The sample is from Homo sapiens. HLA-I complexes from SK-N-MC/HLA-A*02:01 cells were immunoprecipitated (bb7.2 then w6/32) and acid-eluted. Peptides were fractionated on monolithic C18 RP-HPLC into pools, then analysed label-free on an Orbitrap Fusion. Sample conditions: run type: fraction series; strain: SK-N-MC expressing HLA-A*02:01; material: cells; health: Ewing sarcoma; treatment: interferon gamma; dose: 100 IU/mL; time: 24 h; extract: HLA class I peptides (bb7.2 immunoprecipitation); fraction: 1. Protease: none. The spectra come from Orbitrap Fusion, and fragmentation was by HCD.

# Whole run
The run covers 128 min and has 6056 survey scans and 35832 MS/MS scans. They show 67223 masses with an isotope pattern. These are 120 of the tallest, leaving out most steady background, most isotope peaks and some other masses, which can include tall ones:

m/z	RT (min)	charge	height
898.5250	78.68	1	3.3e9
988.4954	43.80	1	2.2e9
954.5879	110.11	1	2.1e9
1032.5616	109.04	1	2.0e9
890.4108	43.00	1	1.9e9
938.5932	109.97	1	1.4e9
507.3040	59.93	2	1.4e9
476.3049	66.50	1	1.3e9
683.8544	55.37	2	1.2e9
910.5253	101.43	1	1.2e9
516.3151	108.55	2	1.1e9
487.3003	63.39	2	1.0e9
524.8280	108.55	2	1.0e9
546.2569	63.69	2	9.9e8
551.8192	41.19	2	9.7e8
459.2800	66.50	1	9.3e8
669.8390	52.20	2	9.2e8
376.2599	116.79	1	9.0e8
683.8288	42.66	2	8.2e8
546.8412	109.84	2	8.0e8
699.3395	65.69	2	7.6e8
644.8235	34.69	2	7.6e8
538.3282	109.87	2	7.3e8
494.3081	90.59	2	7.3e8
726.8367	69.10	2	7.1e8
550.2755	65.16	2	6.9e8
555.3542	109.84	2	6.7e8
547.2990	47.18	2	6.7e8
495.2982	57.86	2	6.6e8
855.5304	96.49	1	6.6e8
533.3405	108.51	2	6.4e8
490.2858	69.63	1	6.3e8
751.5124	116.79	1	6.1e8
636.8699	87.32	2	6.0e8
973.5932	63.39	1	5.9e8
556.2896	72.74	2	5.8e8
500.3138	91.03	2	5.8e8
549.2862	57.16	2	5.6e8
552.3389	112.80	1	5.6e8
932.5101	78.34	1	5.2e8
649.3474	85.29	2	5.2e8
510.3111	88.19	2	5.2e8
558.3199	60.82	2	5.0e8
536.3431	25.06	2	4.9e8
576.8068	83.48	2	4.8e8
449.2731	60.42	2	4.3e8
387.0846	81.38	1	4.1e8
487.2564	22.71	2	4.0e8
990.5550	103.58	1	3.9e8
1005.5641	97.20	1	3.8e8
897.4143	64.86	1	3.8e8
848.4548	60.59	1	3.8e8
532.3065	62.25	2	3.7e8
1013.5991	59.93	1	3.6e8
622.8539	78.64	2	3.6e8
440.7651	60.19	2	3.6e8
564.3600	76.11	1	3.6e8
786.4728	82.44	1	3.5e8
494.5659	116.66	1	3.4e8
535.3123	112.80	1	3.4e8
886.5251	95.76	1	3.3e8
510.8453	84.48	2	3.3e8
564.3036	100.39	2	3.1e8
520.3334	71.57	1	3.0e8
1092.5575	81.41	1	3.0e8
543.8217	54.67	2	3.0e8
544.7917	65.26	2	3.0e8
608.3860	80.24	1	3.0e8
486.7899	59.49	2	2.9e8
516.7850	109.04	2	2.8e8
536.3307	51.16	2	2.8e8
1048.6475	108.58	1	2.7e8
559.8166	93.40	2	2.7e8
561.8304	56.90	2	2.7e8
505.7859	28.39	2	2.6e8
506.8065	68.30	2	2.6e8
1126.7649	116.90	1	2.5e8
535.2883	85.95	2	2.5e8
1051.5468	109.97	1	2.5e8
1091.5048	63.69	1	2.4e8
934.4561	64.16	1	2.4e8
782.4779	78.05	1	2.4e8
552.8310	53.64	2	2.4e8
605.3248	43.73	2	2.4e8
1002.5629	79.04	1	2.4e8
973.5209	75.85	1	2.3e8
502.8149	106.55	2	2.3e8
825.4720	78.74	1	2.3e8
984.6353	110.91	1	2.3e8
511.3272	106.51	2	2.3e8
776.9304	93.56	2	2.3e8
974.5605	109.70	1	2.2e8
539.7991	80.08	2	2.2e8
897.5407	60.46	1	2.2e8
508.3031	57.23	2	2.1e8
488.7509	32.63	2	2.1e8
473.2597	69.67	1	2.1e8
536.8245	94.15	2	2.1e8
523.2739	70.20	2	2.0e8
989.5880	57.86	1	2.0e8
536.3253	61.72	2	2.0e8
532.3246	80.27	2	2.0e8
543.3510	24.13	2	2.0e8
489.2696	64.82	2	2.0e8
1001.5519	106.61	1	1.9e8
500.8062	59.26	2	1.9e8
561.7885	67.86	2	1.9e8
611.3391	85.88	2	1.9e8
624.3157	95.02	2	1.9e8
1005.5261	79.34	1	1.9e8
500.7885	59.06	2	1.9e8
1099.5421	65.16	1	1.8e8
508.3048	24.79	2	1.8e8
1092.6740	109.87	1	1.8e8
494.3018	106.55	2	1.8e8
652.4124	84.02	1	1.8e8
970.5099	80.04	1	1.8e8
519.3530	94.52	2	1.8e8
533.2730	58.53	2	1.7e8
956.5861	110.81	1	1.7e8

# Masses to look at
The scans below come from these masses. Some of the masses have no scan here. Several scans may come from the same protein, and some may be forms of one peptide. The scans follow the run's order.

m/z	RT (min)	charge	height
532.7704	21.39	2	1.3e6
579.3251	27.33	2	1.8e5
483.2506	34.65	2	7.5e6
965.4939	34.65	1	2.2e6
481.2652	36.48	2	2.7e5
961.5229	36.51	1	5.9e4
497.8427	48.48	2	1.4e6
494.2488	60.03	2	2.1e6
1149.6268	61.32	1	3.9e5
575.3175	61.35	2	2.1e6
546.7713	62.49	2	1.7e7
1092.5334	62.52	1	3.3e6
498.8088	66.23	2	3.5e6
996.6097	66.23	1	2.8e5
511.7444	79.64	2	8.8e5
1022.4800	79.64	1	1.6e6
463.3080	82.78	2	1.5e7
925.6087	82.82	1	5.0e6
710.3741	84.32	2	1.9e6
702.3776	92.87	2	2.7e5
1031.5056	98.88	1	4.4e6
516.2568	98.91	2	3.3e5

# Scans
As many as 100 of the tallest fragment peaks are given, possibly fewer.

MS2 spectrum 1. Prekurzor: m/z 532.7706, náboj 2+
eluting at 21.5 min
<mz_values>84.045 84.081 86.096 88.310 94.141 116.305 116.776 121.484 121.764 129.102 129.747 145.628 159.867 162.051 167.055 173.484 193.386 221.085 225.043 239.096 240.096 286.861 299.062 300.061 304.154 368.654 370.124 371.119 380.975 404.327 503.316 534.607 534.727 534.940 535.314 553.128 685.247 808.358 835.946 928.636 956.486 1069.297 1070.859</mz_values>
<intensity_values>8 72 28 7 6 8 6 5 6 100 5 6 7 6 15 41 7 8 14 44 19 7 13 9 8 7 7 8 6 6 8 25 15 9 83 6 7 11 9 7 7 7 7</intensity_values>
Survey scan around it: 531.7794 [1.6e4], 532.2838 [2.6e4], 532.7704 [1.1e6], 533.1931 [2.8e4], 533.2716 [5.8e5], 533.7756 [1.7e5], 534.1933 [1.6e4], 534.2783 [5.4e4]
ID: unidentified

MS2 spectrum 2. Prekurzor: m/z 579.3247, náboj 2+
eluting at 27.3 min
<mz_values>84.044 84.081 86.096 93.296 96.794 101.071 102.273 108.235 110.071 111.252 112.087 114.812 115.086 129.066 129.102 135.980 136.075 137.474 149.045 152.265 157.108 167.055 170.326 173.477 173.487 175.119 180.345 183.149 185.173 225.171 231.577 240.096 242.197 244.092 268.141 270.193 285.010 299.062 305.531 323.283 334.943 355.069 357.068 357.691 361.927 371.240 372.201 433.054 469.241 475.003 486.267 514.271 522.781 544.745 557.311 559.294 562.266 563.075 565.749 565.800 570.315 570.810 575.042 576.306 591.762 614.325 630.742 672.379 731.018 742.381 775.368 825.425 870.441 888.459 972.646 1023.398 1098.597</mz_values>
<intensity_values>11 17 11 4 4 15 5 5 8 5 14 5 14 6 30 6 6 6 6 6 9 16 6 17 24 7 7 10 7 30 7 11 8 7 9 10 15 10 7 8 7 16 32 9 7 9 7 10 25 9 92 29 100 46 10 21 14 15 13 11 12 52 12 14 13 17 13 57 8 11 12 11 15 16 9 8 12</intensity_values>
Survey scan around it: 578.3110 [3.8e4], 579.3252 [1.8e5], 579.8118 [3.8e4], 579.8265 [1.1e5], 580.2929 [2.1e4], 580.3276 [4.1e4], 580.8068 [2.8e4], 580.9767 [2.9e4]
ID: RLTDQQQRL - 99%
Ions assigned: y5 = 672.379 | y7 +TD = 888.459 | b2 +RL = 270.193 | b3 +T = 371.240 | b4 +D = 486.267 | b5 +Q = 614.325 | b6 +Q = 742.381 | b7 +Q = 870.441 | b4-NH3 = 469.241 | a2 = 242.197 | prec-H2O^2 = 570.315 | prec-NH3^2 = 570.810 | Q-NH3 immonium = 84.044 | L/I immonium = 86.096 | Q immonium = 101.071 | R-NH3 immonium = 112.087

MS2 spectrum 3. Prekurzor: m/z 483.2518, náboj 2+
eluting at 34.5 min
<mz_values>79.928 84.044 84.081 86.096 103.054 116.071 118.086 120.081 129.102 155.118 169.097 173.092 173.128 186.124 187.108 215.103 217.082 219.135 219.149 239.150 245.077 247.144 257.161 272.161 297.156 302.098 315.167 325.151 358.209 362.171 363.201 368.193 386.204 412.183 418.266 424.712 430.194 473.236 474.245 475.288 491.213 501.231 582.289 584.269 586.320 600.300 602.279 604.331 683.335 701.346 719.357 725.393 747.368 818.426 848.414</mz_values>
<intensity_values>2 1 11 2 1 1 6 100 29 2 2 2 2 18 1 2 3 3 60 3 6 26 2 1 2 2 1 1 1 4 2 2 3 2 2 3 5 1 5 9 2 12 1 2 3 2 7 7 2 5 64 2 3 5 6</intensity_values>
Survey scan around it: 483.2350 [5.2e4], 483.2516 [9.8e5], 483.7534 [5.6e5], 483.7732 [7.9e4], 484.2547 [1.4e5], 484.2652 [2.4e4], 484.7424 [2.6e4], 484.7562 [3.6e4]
ID: FVDEGKATV - 99%
Ions assigned: y1 +V = 118.086 | y2 +T = 219.135 | y4 +KA = 418.266 | y5 +G = 475.288 | y6 +E = 604.331 | y7 +D = 719.357 | y8 +V = 818.426 | b2 +FV = 247.144 | b3 +D = 362.171 | b4 +E = 491.213 | b7 +GKA = 747.368 | b8 +T = 848.414 | b8^2 = 424.712 | y3-H2O = 272.161 | y6-H2O = 586.320 | y7-H2O = 701.346 | a2 = 219.149 | prec-H2O^2 = 474.245 | AT internal = 173.092 | GK internal = 186.124 | VD-CO internal = 187.108 | VD internal = 215.103 | DE-CO internal = 217.082 | DE internal = 245.077 | GKA internal = 257.161 | EGK-H2O internal = 297.156 | DEG internal = 302.098 | EGK internal = 315.167 | GKAT internal = 358.209 | EGKA internal = 386.204 | DEGK internal = 430.194 | E-H2O immonium = 84.044 | K-NH3 immonium = 84.081 | F immonium = 120.081

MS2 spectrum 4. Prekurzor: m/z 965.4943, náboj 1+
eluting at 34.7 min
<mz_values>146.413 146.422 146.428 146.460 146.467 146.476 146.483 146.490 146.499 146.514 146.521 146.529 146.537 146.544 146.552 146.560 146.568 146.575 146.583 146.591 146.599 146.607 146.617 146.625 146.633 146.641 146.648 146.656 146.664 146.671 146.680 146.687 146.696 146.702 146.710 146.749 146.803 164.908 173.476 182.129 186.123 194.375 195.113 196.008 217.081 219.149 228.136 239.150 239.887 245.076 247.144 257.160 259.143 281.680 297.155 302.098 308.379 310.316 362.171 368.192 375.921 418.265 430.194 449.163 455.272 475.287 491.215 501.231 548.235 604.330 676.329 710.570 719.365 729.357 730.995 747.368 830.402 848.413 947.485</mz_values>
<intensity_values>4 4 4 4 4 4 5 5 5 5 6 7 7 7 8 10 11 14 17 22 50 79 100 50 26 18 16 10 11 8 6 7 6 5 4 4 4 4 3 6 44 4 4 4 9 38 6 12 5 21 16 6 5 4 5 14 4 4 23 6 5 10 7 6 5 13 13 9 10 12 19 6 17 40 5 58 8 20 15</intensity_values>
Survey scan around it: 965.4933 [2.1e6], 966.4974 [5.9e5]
Same neutral mass as scan 3, at another charge and at about the same time. Shared peaks include that scan's b2, b3, b4, b7, b8, y4, y5 and y6.
ID: FVDEGKATV - 99%
Ions assigned: y4 = 418.265 | y5 +G = 475.287 | y6 +E = 604.330 | b2 +FV = 247.144 | b3 +D = 362.171 | b4 +E = 491.215 | b5 +G = 548.235 | b6 +K = 676.329 | b7 +A = 747.368 | b8 +T = 848.413 | b7-H2O = 729.357 | b8-H2O = 830.402 | a2 = 219.149 | prec-H2O = 947.485 | GKA internal = 257.160 | DEG internal = 302.098 | DEGK internal = 430.194

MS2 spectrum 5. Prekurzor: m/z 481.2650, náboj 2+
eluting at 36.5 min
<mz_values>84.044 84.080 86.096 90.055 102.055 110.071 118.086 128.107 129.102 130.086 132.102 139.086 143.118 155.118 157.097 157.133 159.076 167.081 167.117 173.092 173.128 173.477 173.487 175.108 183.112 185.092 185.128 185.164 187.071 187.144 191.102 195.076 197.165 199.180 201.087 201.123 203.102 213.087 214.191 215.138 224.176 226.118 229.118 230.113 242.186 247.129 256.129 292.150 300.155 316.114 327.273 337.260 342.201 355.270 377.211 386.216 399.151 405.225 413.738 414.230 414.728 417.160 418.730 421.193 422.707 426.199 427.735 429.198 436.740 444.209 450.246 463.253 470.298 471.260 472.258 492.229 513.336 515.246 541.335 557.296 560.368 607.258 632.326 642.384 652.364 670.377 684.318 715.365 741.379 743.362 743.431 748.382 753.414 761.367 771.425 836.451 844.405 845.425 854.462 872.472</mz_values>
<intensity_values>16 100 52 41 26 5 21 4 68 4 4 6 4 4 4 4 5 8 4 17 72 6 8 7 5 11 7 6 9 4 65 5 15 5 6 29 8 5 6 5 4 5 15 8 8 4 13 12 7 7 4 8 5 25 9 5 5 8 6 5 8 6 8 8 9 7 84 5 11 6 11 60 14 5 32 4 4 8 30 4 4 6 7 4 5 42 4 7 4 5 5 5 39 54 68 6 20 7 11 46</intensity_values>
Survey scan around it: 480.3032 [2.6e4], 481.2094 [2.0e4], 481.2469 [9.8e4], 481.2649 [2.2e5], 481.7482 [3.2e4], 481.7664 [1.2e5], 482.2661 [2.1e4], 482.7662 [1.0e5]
ID: KLIDAETTA - 99%
Ions assigned: y1 +A = 90.055 | y2 +T = 191.102 | y3 +T = 292.150 | y4 +E = 421.193 | y5 +A = 492.229 | y6 +D = 607.258 | b2 +KL = 242.186 | b3 +I = 355.270 | b4 +D = 470.298 | b5 +A = 541.335 | b6 +E = 670.377 | b7 +T = 771.425 | b7^2 = 386.216 | b8 +T = 872.472 | b8^2 = 436.740 | y2-H2O = 173.092 | b2-H2O = 224.176 | b3-H2O = 337.260 | b6-H2O = 652.364 | b7-H2O = 753.414 | b7-H2O^2 = 377.211 | b8-H2O = 854.462 | b8-H2O^2 = 427.735 | a2 = 214.191 | a3 = 327.273 | a5 = 513.336 | a6 = 642.384 | a7 = 743.431 | prec-H2O^2 = 472.258 | DA-CO internal = 159.076 | TT-CO internal = 175.108 | TT-H2O internal = 185.092 | DA internal = 187.071 | AE internal = 201.087 | TT internal = 203.102 | ID internal = 229.118 | IDA internal = 300.155 | DAE internal = 316.114 | LID internal = 342.201 | DAET internal = 417.160 | IDAE internal = 429.198 | E-H2O immonium = 84.044 | K-NH3 immonium = 84.080 | L/I immonium = 86.096 | E immonium = 102.055
Likely co-fragmented peptide: SLEDKAAEV (2+), giving y1 = 118.086 | b2 = 201.123 | y2 = 247.129 | y6 = 632.326 | b7 = 715.365 | y7 = 761.367 | b8 = 844.405

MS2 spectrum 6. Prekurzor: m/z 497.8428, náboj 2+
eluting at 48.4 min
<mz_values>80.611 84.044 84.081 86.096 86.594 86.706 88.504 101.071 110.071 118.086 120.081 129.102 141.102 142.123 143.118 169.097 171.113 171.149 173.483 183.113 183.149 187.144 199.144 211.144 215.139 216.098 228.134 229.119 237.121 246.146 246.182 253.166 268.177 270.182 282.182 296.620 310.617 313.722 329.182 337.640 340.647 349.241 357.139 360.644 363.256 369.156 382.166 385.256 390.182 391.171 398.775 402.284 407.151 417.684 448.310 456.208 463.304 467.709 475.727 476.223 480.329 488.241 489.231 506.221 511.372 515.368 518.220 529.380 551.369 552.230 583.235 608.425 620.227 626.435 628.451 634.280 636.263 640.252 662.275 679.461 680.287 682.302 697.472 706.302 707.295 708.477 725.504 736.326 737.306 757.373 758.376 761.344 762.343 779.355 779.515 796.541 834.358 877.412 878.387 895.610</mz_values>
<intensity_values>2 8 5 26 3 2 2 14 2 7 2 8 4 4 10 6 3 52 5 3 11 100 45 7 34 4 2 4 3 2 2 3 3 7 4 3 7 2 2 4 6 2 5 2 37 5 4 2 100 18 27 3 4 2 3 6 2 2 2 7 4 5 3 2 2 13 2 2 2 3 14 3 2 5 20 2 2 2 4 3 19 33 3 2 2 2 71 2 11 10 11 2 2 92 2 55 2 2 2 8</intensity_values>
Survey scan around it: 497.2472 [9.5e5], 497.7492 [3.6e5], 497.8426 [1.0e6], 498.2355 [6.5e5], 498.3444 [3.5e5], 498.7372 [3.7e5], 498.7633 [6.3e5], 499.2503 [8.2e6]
ID: VVAPLLRKV - 99%
Ions assigned: y1 +V = 118.086 | y2 +K = 246.182 | y3 +R = 402.284 | y4 +L = 515.368 | y5 +L = 628.451 | y6 +P = 725.504 | y6^2 = 363.256 | y7 +A = 796.541 | y7^2 = 398.775 | y8 +V = 895.610 | y8^2 = 448.310 | b2 +VV = 199.144 | b3 +A = 270.182 | y3-NH3 = 385.256 | y6-NH3 = 708.477 | y7-NH3 = 779.515 | a2 = 171.149 | APL internal = 282.182 | PLLR internal = 480.329 | LLRK internal = 511.372 | PLLRK internal = 608.425 | K-NH3 immonium = 84.081 | L/I immonium = 86.096

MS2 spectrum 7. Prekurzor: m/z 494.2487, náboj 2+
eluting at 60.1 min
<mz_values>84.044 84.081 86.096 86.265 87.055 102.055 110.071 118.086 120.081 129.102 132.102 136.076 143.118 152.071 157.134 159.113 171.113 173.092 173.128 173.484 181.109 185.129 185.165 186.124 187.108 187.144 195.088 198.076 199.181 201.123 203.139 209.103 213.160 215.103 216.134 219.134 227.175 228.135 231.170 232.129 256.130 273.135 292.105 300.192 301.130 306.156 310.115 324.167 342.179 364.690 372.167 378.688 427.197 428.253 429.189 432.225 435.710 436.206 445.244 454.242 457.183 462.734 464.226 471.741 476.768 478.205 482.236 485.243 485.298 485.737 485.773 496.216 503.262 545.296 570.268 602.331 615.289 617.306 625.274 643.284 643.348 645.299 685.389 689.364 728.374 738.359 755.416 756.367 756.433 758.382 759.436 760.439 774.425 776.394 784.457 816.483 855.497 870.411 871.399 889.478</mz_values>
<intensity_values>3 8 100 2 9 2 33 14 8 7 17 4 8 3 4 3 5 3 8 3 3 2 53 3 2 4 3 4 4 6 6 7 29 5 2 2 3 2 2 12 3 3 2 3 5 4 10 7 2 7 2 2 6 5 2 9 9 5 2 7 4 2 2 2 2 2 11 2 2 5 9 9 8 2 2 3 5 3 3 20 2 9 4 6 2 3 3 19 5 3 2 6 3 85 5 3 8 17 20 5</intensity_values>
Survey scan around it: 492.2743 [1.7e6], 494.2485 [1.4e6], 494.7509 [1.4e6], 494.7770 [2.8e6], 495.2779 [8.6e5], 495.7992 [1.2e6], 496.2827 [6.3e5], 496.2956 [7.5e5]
ID: SVHGDFLNV - 99%
Ions assigned: y1 +V = 118.086 | y2 +N = 232.129 | b2 +SV = 187.108 | b3 +H = 324.167 | b5 +GD = 496.216 | b6 +F = 643.284 | b7 +L = 756.367 | b7^2 = 378.688 | b8 +N = 870.411 | b8^2 = 435.710 | y2-NH3 = 215.103 | b3-H2O = 306.156 | b5-H2O = 478.205 | b6-H2O = 625.274 | b7-H2O = 738.359 | b8-NH3^2 = 427.197 | a2 = 159.113 | a6 = 615.289 | a7 = 728.374 | prec-H2O^2 = 485.243 | prec-NH3^2 = 485.737 | HGD internal = 310.115 | HGDF internal = 457.183 | L/I immonium = 86.096 | N immonium = 87.055 | H immonium = 110.071 | F immonium = 120.081
Likely co-fragmented peptide: VISSVAHYL (2+), giving y1 = 132.102 | b2 = 213.160 | b3 = 300.192 | y3 = 432.225 | y4 = 503.262 | y5 = 602.331 | y6 = 689.364 | y7 = 776.394 | y8 = 889.478

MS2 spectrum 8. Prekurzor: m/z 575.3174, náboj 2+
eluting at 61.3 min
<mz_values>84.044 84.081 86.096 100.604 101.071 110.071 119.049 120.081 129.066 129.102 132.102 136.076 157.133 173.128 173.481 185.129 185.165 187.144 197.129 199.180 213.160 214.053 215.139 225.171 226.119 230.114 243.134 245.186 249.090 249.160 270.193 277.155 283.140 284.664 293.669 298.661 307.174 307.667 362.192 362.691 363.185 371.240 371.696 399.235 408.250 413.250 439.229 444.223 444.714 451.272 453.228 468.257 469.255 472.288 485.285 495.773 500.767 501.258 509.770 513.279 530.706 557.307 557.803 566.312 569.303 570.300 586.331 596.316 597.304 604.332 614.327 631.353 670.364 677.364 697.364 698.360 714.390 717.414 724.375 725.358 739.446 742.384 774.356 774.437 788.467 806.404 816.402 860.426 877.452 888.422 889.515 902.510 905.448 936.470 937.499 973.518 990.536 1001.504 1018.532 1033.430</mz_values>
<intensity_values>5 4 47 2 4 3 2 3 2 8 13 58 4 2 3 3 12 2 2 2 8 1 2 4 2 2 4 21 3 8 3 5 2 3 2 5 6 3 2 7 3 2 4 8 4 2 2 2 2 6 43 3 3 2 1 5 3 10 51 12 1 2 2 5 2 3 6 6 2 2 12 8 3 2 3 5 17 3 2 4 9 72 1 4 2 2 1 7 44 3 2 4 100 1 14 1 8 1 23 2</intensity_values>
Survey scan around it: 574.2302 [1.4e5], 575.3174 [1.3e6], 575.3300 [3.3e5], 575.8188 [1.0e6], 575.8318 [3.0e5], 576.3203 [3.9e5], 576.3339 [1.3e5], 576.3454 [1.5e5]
ID: RLENTQYLL - 99%
Ions assigned: y1 +L = 132.102 | y2 +L = 245.186 | y3 +Y = 408.250 | b2 +RL = 270.193 | b3 +E = 399.235 | b4 +N = 513.279 | b5 +T = 614.327 | b5^2 = 307.667 | b6 +Q = 742.384 | b6^2 = 371.696 | b7 +Y = 905.448 | b7^2 = 453.228 | b8 +L = 1018.532 | b8^2 = 509.770 | b5-H2O = 596.316 | b5-NH3 = 597.304 | b5-H2O^2 = 298.661 | b6-H2O = 724.375 | b6-NH3 = 725.358 | b6-H2O^2 = 362.691 | b6-NH3^2 = 363.185 | b7-NH3 = 888.422 | b7-H2O^2 = 444.223 | b7-NH3^2 = 444.714 | b8-NH3 = 1001.504 | b8-H2O^2 = 500.767 | b8-NH3^2 = 501.258 | a3 = 371.240 | a4 = 485.285 | a5 = 586.331 | a6 = 714.390 | a7 = 877.452 | a8 = 990.536 | prec-H2O^2 = 566.312 | LE-CO internal = 215.139 | TQ internal = 230.114 | LE internal = 243.134 | YL-CO internal = 249.160 | YL internal = 277.155 | E-H2O immonium = 84.044 | L/I immonium = 86.096 | Q immonium = 101.071 | Y immonium = 136.076

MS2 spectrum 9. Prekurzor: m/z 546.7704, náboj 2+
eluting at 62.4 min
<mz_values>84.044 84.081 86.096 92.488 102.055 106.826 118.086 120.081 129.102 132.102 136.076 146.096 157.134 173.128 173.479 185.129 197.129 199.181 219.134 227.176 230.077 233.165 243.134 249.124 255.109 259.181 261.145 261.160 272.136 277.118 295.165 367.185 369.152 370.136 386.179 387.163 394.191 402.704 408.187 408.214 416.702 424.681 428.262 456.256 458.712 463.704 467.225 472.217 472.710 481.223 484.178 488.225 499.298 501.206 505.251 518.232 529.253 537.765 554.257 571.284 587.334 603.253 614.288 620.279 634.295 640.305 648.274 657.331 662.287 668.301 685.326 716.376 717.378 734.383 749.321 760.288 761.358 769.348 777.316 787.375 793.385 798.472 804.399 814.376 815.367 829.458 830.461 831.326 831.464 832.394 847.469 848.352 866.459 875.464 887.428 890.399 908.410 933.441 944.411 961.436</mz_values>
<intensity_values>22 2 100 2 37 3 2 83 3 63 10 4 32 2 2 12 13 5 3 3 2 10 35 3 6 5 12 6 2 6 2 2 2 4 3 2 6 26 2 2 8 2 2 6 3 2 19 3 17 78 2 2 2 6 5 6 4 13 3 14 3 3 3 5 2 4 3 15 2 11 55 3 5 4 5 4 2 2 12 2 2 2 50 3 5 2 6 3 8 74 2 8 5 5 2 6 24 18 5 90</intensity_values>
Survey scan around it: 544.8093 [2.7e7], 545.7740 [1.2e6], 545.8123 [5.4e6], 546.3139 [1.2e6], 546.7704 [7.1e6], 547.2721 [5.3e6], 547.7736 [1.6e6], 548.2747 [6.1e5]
ID: ALDRDNFEL - 99%
Ions assigned: y1 +L = 132.102 | y2 +E = 261.145 | y3 +F = 408.214 | y6 +RDN = 793.385 | y7 +D = 908.410 | b2 +AL = 185.129 | b4 +DR = 456.256 | b5 +D = 571.284 | b6 +N = 685.326 | b7 +F = 832.394 | b7^2 = 416.702 | b8 +E = 961.436 | b8^2 = 481.223 | y2-H2O = 243.134 | y7-H2O = 890.399 | b5-NH3 = 554.257 | b6-NH3 = 668.301 | b7-NH3 = 815.367 | b7-NH3^2 = 408.187 | b8-NH3 = 944.411 | b8-H2O^2 = 472.217 | b8-NH3^2 = 472.710 | a2 = 157.134 | a4 = 428.262 | a6 = 657.331 | a7 = 804.399 | a8 = 933.441 | prec-H2O^2 = 537.765 | DN internal = 230.077 | FE-CO internal = 249.124 | DR internal = 272.136 | FE internal = 277.118 | RDN internal = 386.179 | DRD internal = 387.163 | DRDN internal = 501.206 | E-H2O immonium = 84.044 | L/I immonium = 86.096 | E immonium = 102.055 | F immonium = 120.081

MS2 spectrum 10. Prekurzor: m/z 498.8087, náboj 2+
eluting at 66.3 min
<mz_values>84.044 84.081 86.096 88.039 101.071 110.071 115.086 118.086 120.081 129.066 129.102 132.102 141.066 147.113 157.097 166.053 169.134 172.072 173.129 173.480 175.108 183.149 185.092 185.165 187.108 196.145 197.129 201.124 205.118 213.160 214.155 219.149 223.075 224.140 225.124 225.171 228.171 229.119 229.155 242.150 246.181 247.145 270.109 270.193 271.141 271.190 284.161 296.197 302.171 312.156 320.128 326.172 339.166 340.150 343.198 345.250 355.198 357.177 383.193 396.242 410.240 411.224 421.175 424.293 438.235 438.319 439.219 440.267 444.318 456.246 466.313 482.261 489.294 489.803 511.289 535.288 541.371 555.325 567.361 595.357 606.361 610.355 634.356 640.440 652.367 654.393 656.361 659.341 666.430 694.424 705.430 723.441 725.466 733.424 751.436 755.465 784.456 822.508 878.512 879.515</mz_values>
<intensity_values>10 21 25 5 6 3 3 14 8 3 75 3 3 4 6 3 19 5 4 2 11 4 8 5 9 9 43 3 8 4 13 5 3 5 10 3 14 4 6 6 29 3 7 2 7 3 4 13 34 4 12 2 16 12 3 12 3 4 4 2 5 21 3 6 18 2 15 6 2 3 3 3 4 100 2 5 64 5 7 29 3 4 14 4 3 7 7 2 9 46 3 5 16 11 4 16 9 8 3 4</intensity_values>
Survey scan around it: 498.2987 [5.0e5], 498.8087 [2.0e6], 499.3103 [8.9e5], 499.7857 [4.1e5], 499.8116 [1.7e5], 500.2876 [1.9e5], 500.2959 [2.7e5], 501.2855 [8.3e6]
ID: QLDVPVVKV - 99%
Ions assigned: y1 +V = 118.086 | y2 +K = 246.181 | y3 +V = 345.250 | y4 +V = 444.318 | y5 +P = 541.371 | y5^2 = 271.190 | y6 +V = 640.440 | y7 +D = 755.465 | b2 +QL = 242.150 | b3 +D = 357.177 | b4 +V = 456.246 | b6 +PV = 652.367 | b7 +V = 751.436 | b8^2 +K = 440.267 | y2-H2O = 228.171 | y2-NH3 = 229.155 | b2-H2O = 224.140 | b2-NH3 = 225.124 | b3-H2O = 339.166 | b3-NH3 = 340.150 | b4-H2O = 438.235 | b4-NH3 = 439.219 | b5-H2O = 535.288 | b6-H2O = 634.356 | b7-H2O = 733.424 | a1 = 101.071 | a2 = 214.155 | a7 = 723.441 | prec-H2O^2 = 489.803 | VP-CO internal = 169.134 | VP internal = 197.129 | LD-CO internal = 201.124 | LD internal = 229.119 | VPV internal = 296.197 | DVP internal = 312.156 | DVPV internal = 411.224 | PVVK internal = 424.293 | Q-NH3 immonium = 84.044 | K-NH3 immonium = 84.081 | L/I immonium = 86.096 | D immonium = 88.039

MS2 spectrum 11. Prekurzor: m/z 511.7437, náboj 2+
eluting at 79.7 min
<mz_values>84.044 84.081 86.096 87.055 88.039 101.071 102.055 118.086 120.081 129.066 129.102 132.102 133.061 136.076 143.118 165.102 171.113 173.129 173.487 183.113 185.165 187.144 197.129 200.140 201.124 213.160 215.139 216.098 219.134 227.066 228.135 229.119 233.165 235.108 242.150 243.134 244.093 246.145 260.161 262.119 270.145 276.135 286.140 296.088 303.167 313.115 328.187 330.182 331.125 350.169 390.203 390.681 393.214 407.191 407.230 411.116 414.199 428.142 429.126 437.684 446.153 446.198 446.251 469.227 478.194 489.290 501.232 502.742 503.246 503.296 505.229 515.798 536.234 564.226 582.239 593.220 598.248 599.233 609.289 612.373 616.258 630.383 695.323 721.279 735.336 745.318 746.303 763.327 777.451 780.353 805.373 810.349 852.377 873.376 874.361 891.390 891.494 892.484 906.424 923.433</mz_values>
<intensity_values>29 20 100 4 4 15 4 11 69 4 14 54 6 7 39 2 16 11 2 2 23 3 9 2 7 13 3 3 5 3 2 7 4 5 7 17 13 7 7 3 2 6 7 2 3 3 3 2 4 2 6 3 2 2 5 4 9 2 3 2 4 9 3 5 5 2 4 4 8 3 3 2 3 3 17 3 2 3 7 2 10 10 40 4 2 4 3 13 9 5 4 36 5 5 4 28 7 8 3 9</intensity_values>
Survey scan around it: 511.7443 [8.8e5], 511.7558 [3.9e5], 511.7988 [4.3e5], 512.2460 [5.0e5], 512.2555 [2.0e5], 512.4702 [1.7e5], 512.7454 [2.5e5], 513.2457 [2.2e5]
ID: GIDQSDFQL - 99%
Ions assigned: y1 +L = 132.102 | y2 +Q = 260.161 | y3 +F = 407.230 | y5 +SD = 609.289 | y7 +DQ = 852.377 | b2 +GI = 171.113 | b3 +D = 286.140 | b4 +Q = 414.199 | b5 +S = 501.232 | b6 +D = 616.258 | b7 +F = 763.327 | b8 +Q = 891.390 | y2-H2O = 242.150 | y2-NH3 = 243.134 | y3-NH3 = 390.203 | y4-NH3 = 505.229 | b6-H2O = 598.248 | b6-NH3 = 599.233 | b7-H2O = 745.318 | b7-NH3 = 746.303 | b8-H2O = 873.376 | b8-NH3 = 874.361 | a2 = 143.118 | a7 = 735.336 | prec-H2O^2 = 502.742 | ID-CO internal = 201.124 | QS internal = 216.098 | ID internal = 229.119 | DQ internal = 244.093 | FQ internal = 276.135 | DQS-H2O internal = 313.115 | DQS internal = 331.125 | DQSD internal = 446.153 | QSDF internal = 478.194 | Q-NH3 immonium = 84.044 | L/I immonium = 86.096 | D immonium = 88.039 | Q immonium = 101.071 | F immonium = 120.081

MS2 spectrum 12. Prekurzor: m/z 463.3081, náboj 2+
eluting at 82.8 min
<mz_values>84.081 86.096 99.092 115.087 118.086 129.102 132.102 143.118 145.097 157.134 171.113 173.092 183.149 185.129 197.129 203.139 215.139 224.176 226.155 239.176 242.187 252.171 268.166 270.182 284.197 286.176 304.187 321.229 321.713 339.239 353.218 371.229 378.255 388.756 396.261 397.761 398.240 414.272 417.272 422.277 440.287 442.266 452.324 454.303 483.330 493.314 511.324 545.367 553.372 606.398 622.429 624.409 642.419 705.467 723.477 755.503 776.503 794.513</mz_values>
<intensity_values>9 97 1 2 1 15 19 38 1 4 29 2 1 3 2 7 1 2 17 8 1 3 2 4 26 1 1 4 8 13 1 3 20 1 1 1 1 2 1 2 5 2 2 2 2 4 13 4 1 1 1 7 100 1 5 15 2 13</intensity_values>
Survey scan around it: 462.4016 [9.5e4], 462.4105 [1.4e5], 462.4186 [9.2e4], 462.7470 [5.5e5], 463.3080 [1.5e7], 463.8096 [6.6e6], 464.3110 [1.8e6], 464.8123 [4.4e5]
ID: GLLPKLTAL - 99%
Ions assigned: y1 +L = 132.102 | y2 +A = 203.139 | y3 +T = 304.187 | y4 +L = 417.272 | y5 +K = 545.367 | y6 +P = 642.419 | y6^2 = 321.713 | y7 +L = 755.503 | y7^2 = 378.255 | b2 +GL = 171.113 | b3 +L = 284.197 | b6 +PKL = 622.429 | b7 +T = 723.477 | b8 +A = 794.513 | b8^2 = 397.761 | y2-H2O = 185.129 | y3-H2O = 286.176 | y6-H2O = 624.409 | b7-H2O = 705.467 | b8-H2O = 776.503 | b8-H2O^2 = 388.756 | a2 = 143.118 | prec-H2O^2 = 454.303 | TA-CO internal = 145.097 | TA internal = 173.092 | LT-H2O internal = 197.129 | LT internal = 215.139 | PK internal = 226.155 | KL internal = 242.187 | LPK internal = 339.239 | KLTA internal = 414.272 | PKLT internal = 440.287 | LLPK internal = 452.324 | PKLTA internal = 511.324 | K-NH3 immonium = 84.081 | L/I immonium = 86.096

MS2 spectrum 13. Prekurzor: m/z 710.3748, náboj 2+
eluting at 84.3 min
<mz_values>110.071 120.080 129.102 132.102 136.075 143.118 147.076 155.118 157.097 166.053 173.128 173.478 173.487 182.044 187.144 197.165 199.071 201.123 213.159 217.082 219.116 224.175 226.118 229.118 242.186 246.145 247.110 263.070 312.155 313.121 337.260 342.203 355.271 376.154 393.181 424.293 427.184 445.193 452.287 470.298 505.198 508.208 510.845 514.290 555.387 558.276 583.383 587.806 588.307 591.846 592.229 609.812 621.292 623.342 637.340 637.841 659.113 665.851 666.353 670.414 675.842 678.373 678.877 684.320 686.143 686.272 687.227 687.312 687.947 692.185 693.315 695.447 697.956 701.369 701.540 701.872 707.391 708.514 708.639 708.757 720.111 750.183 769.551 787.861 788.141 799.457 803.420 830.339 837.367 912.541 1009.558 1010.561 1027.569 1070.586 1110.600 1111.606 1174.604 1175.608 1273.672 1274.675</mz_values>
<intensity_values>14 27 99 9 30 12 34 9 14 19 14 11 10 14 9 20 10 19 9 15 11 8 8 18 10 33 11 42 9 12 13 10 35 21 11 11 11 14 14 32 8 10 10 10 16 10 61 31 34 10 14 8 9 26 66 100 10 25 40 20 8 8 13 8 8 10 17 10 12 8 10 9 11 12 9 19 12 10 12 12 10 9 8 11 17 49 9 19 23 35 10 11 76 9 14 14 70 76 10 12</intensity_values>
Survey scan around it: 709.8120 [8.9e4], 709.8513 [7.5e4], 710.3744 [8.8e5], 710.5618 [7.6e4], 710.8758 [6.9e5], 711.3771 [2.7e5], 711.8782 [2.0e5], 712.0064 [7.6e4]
ID: KLLDISELDM(+15.99)VGA - 99%
Ions assigned: y2 +GA = 147.076 | y3 +V = 246.145 | y4 +M(+15.99) = 393.181 | y5 +D = 508.208 | y6 +L = 621.292 | y8 +SE = 837.367 | b2 +KL = 242.186 | b3 +L = 355.271 | b4 +D = 470.298 | b5 +I = 583.383 | b6 +S = 670.414 | b7 +E = 799.457 | b8 +L = 912.541 | b9 +D = 1027.569 | b9^2 = 514.290 | b10 +M(+15.99) = 1174.604 | b10^2 = 587.806 | b11 +V = 1273.672 | b11^2 = 637.340 | b12^2 +G = 665.851 | b2-H2O = 224.175 | b3-H2O = 337.260 | b4-H2O = 452.287 | b9-H2O = 1009.558 | b10-CH4SO = 1110.600 | a5 = 555.387 | prec-CH4SO^2 = 678.373 | prec-H2O^2 = 701.369 | LLD internal = 342.203 | LDM(+15.99) internal = 376.154 | DISE internal = 445.193 | ELDM(+15.99) internal = 505.198 | b10^2+i = 588.307 | b11^2+i = 637.841 | prec-CH4SO^2+i = 678.877 | prec-H2O^2+i = 701.872 | b9-H2O+i = 1010.561 | b10-CH4SO+i = 1111.606 | b10+i = 1175.608 | b11+i = 1274.675

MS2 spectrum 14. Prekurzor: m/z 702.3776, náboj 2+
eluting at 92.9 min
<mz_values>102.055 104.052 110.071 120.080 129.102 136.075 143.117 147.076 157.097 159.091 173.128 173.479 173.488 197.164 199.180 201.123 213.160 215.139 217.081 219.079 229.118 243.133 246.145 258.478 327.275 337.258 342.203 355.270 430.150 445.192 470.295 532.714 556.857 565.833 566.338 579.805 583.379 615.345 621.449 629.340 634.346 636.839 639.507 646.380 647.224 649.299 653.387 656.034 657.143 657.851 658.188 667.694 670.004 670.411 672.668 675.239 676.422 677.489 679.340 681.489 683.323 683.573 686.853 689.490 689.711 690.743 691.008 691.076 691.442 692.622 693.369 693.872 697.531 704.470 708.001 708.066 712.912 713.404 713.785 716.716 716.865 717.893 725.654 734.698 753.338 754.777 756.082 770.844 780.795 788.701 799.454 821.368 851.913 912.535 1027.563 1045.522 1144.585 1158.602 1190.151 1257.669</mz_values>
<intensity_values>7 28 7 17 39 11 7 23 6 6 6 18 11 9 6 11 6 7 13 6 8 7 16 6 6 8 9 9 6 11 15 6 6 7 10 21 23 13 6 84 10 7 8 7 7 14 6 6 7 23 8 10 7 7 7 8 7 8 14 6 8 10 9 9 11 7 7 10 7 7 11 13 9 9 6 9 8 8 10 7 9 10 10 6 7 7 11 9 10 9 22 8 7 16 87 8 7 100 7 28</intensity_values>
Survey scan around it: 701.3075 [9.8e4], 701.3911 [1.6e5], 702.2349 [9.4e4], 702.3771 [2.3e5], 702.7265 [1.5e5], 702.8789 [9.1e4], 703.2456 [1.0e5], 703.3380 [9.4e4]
Relative to scan 13, this peptide measures about 15.99 Da lighter. Shared peaks include scan 13's b4, b5, b6, b7, b8, b9, y2 and y3. Shifted by that mass, divided by the ion's charge: that scan's b10 to 1158.602, b10^2 to 579.805, b11 to 1257.669, b11^2 to 629.340, b12^2 to 657.851.
ID: KLLDISELDMVGA - 99%
Ions assigned: y2 +GA = 147.076 | y3 +V = 246.145 | y8 = 821.368 | b3 +KLL = 355.270 | b4 +D = 470.295 | b5 +I = 583.379 | b6 +S = 670.411 | b7 +E = 799.454 | b8 +L = 912.535 | b9 +D = 1027.563 | b10 +M = 1158.602 | b10^2 = 579.805 | b11 +V = 1257.669 | b11^2 = 629.340 | b12^2 +G = 657.851 | b3-H2O = 337.258 | b6-NH3 = 653.387 | a3 = 327.275 | prec-H2O^2 = 693.369 | VG-CO internal = 129.102 | VG internal = 157.097 | IS-CO internal = 173.128 | IS internal = 201.123 | EL-CO internal = 215.139 | SE internal = 217.081 | LD internal = 229.118 | EL internal = 243.133 | LLD internal = 342.203 | DISE internal = 445.192 | E immonium = 102.055 | M immonium = 104.052 | prec-H2O^2+i = 693.872

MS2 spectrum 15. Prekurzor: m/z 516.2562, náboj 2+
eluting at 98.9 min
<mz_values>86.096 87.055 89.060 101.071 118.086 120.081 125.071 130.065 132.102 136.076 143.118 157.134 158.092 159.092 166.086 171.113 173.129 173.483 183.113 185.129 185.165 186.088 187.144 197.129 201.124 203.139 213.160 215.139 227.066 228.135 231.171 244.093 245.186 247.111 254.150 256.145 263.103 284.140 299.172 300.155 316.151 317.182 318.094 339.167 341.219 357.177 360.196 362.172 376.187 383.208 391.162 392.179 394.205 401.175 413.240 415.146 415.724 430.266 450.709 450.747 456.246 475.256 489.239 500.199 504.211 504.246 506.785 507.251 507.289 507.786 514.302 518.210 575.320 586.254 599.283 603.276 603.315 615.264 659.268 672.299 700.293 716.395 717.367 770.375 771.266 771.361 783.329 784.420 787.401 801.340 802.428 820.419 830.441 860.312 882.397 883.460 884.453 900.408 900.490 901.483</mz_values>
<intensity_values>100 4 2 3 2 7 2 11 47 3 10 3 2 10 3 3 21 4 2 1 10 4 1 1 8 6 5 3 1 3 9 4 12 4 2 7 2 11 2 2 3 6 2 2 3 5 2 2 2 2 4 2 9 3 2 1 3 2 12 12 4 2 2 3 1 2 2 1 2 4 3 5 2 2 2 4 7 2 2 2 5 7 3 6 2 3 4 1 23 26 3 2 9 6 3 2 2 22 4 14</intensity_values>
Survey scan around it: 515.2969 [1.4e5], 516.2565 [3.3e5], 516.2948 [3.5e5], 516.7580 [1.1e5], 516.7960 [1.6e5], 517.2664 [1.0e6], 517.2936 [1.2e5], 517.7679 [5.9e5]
ID: SLDSDPWVL - 99%
Ions assigned: y1 +L = 132.102 | y2 +V = 231.171 | y4 +PW = 514.302 | b2 +SL = 201.124 | b3 +D = 316.151 | b5 +SD = 518.210 | b6 +P = 615.264 | b7 +W = 801.340 | b8 +V = 900.408 | b2-H2O = 183.113 | b5-H2O = 500.199 | b7-H2O = 783.329 | b8-H2O = 882.397 | a2 = 173.129 | prec-H2O^2 = 507.251 | PW-CO internal = 256.145 | PW internal = 284.140 | DSD internal = 318.094 | PWV internal = 383.208 | DSDP internal = 415.146 | L/I immonium = 86.096 | W immonium = 159.092
Likely co-fragmented peptide: VIQDFINAL (2+), giving y2 = 203.139 | b2 = 213.160 | y3 = 317.182 | b3 = 341.219 | y4 = 430.266 | b4 = 456.246 | b5 = 603.315 | b6 = 716.395 | y7 = 820.419 | b7 = 830.441 | b8 = 901.483

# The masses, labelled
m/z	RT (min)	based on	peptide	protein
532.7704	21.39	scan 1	unassigned	-
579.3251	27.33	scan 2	RLTDQQQRL	CAMSAP3
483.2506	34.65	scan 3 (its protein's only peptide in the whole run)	FVDEGKATV	LRR1 (rests on one peptide)
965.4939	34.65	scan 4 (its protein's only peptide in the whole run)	FVDEGKATV	LRR1 (rests on one peptide)
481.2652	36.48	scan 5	KLIDAETTA	TKFC
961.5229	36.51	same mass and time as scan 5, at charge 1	KLIDAETTA	TKFC
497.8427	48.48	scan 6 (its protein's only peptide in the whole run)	VVAPLLRKV	TPGS1 (rests on one peptide)
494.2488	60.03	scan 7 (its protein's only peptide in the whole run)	SVHGDFLNV	ASMTL (rests on one peptide)
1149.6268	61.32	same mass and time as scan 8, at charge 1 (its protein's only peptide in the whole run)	RLENTQYLL	R3HDM4 (rests on one peptide)
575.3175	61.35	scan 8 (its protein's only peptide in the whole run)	RLENTQYLL	R3HDM4 (rests on one peptide)
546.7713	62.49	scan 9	ALDRDNFEL	KIFAP3
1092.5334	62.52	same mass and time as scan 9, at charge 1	ALDRDNFEL	KIFAP3
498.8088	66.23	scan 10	QLDVPVVKV	RCC1
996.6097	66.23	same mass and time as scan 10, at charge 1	QLDVPVVKV	RCC1
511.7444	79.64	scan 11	GIDQSDFQL	CEP78
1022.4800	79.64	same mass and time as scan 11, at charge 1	GIDQSDFQL	CEP78
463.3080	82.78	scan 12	GLLPKLTAL	KIFAP3
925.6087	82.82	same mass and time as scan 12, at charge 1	GLLPKLTAL	KIFAP3
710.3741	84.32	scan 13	KLLDISELDM(+15.99)VGA	NELFA
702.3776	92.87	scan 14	KLLDISELDMVGA	NELFA
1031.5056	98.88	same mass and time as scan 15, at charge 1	SLDSDPWVL	NELFA
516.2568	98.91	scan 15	SLDSDPWVL	NELFA

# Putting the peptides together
- Scans 9 and 12: 2 peptides of Kinesin-associated protein 3 (KIFAP3, Q92845). These scans cover residues 311-319 and 385-393 of its 792 residues.
- Scans 13, 14 and 15: 2 peptides of Negative elongation factor A (NELFA, Q9H3P2). These scans cover residues 83-91 and 255-267 of its 528 residues.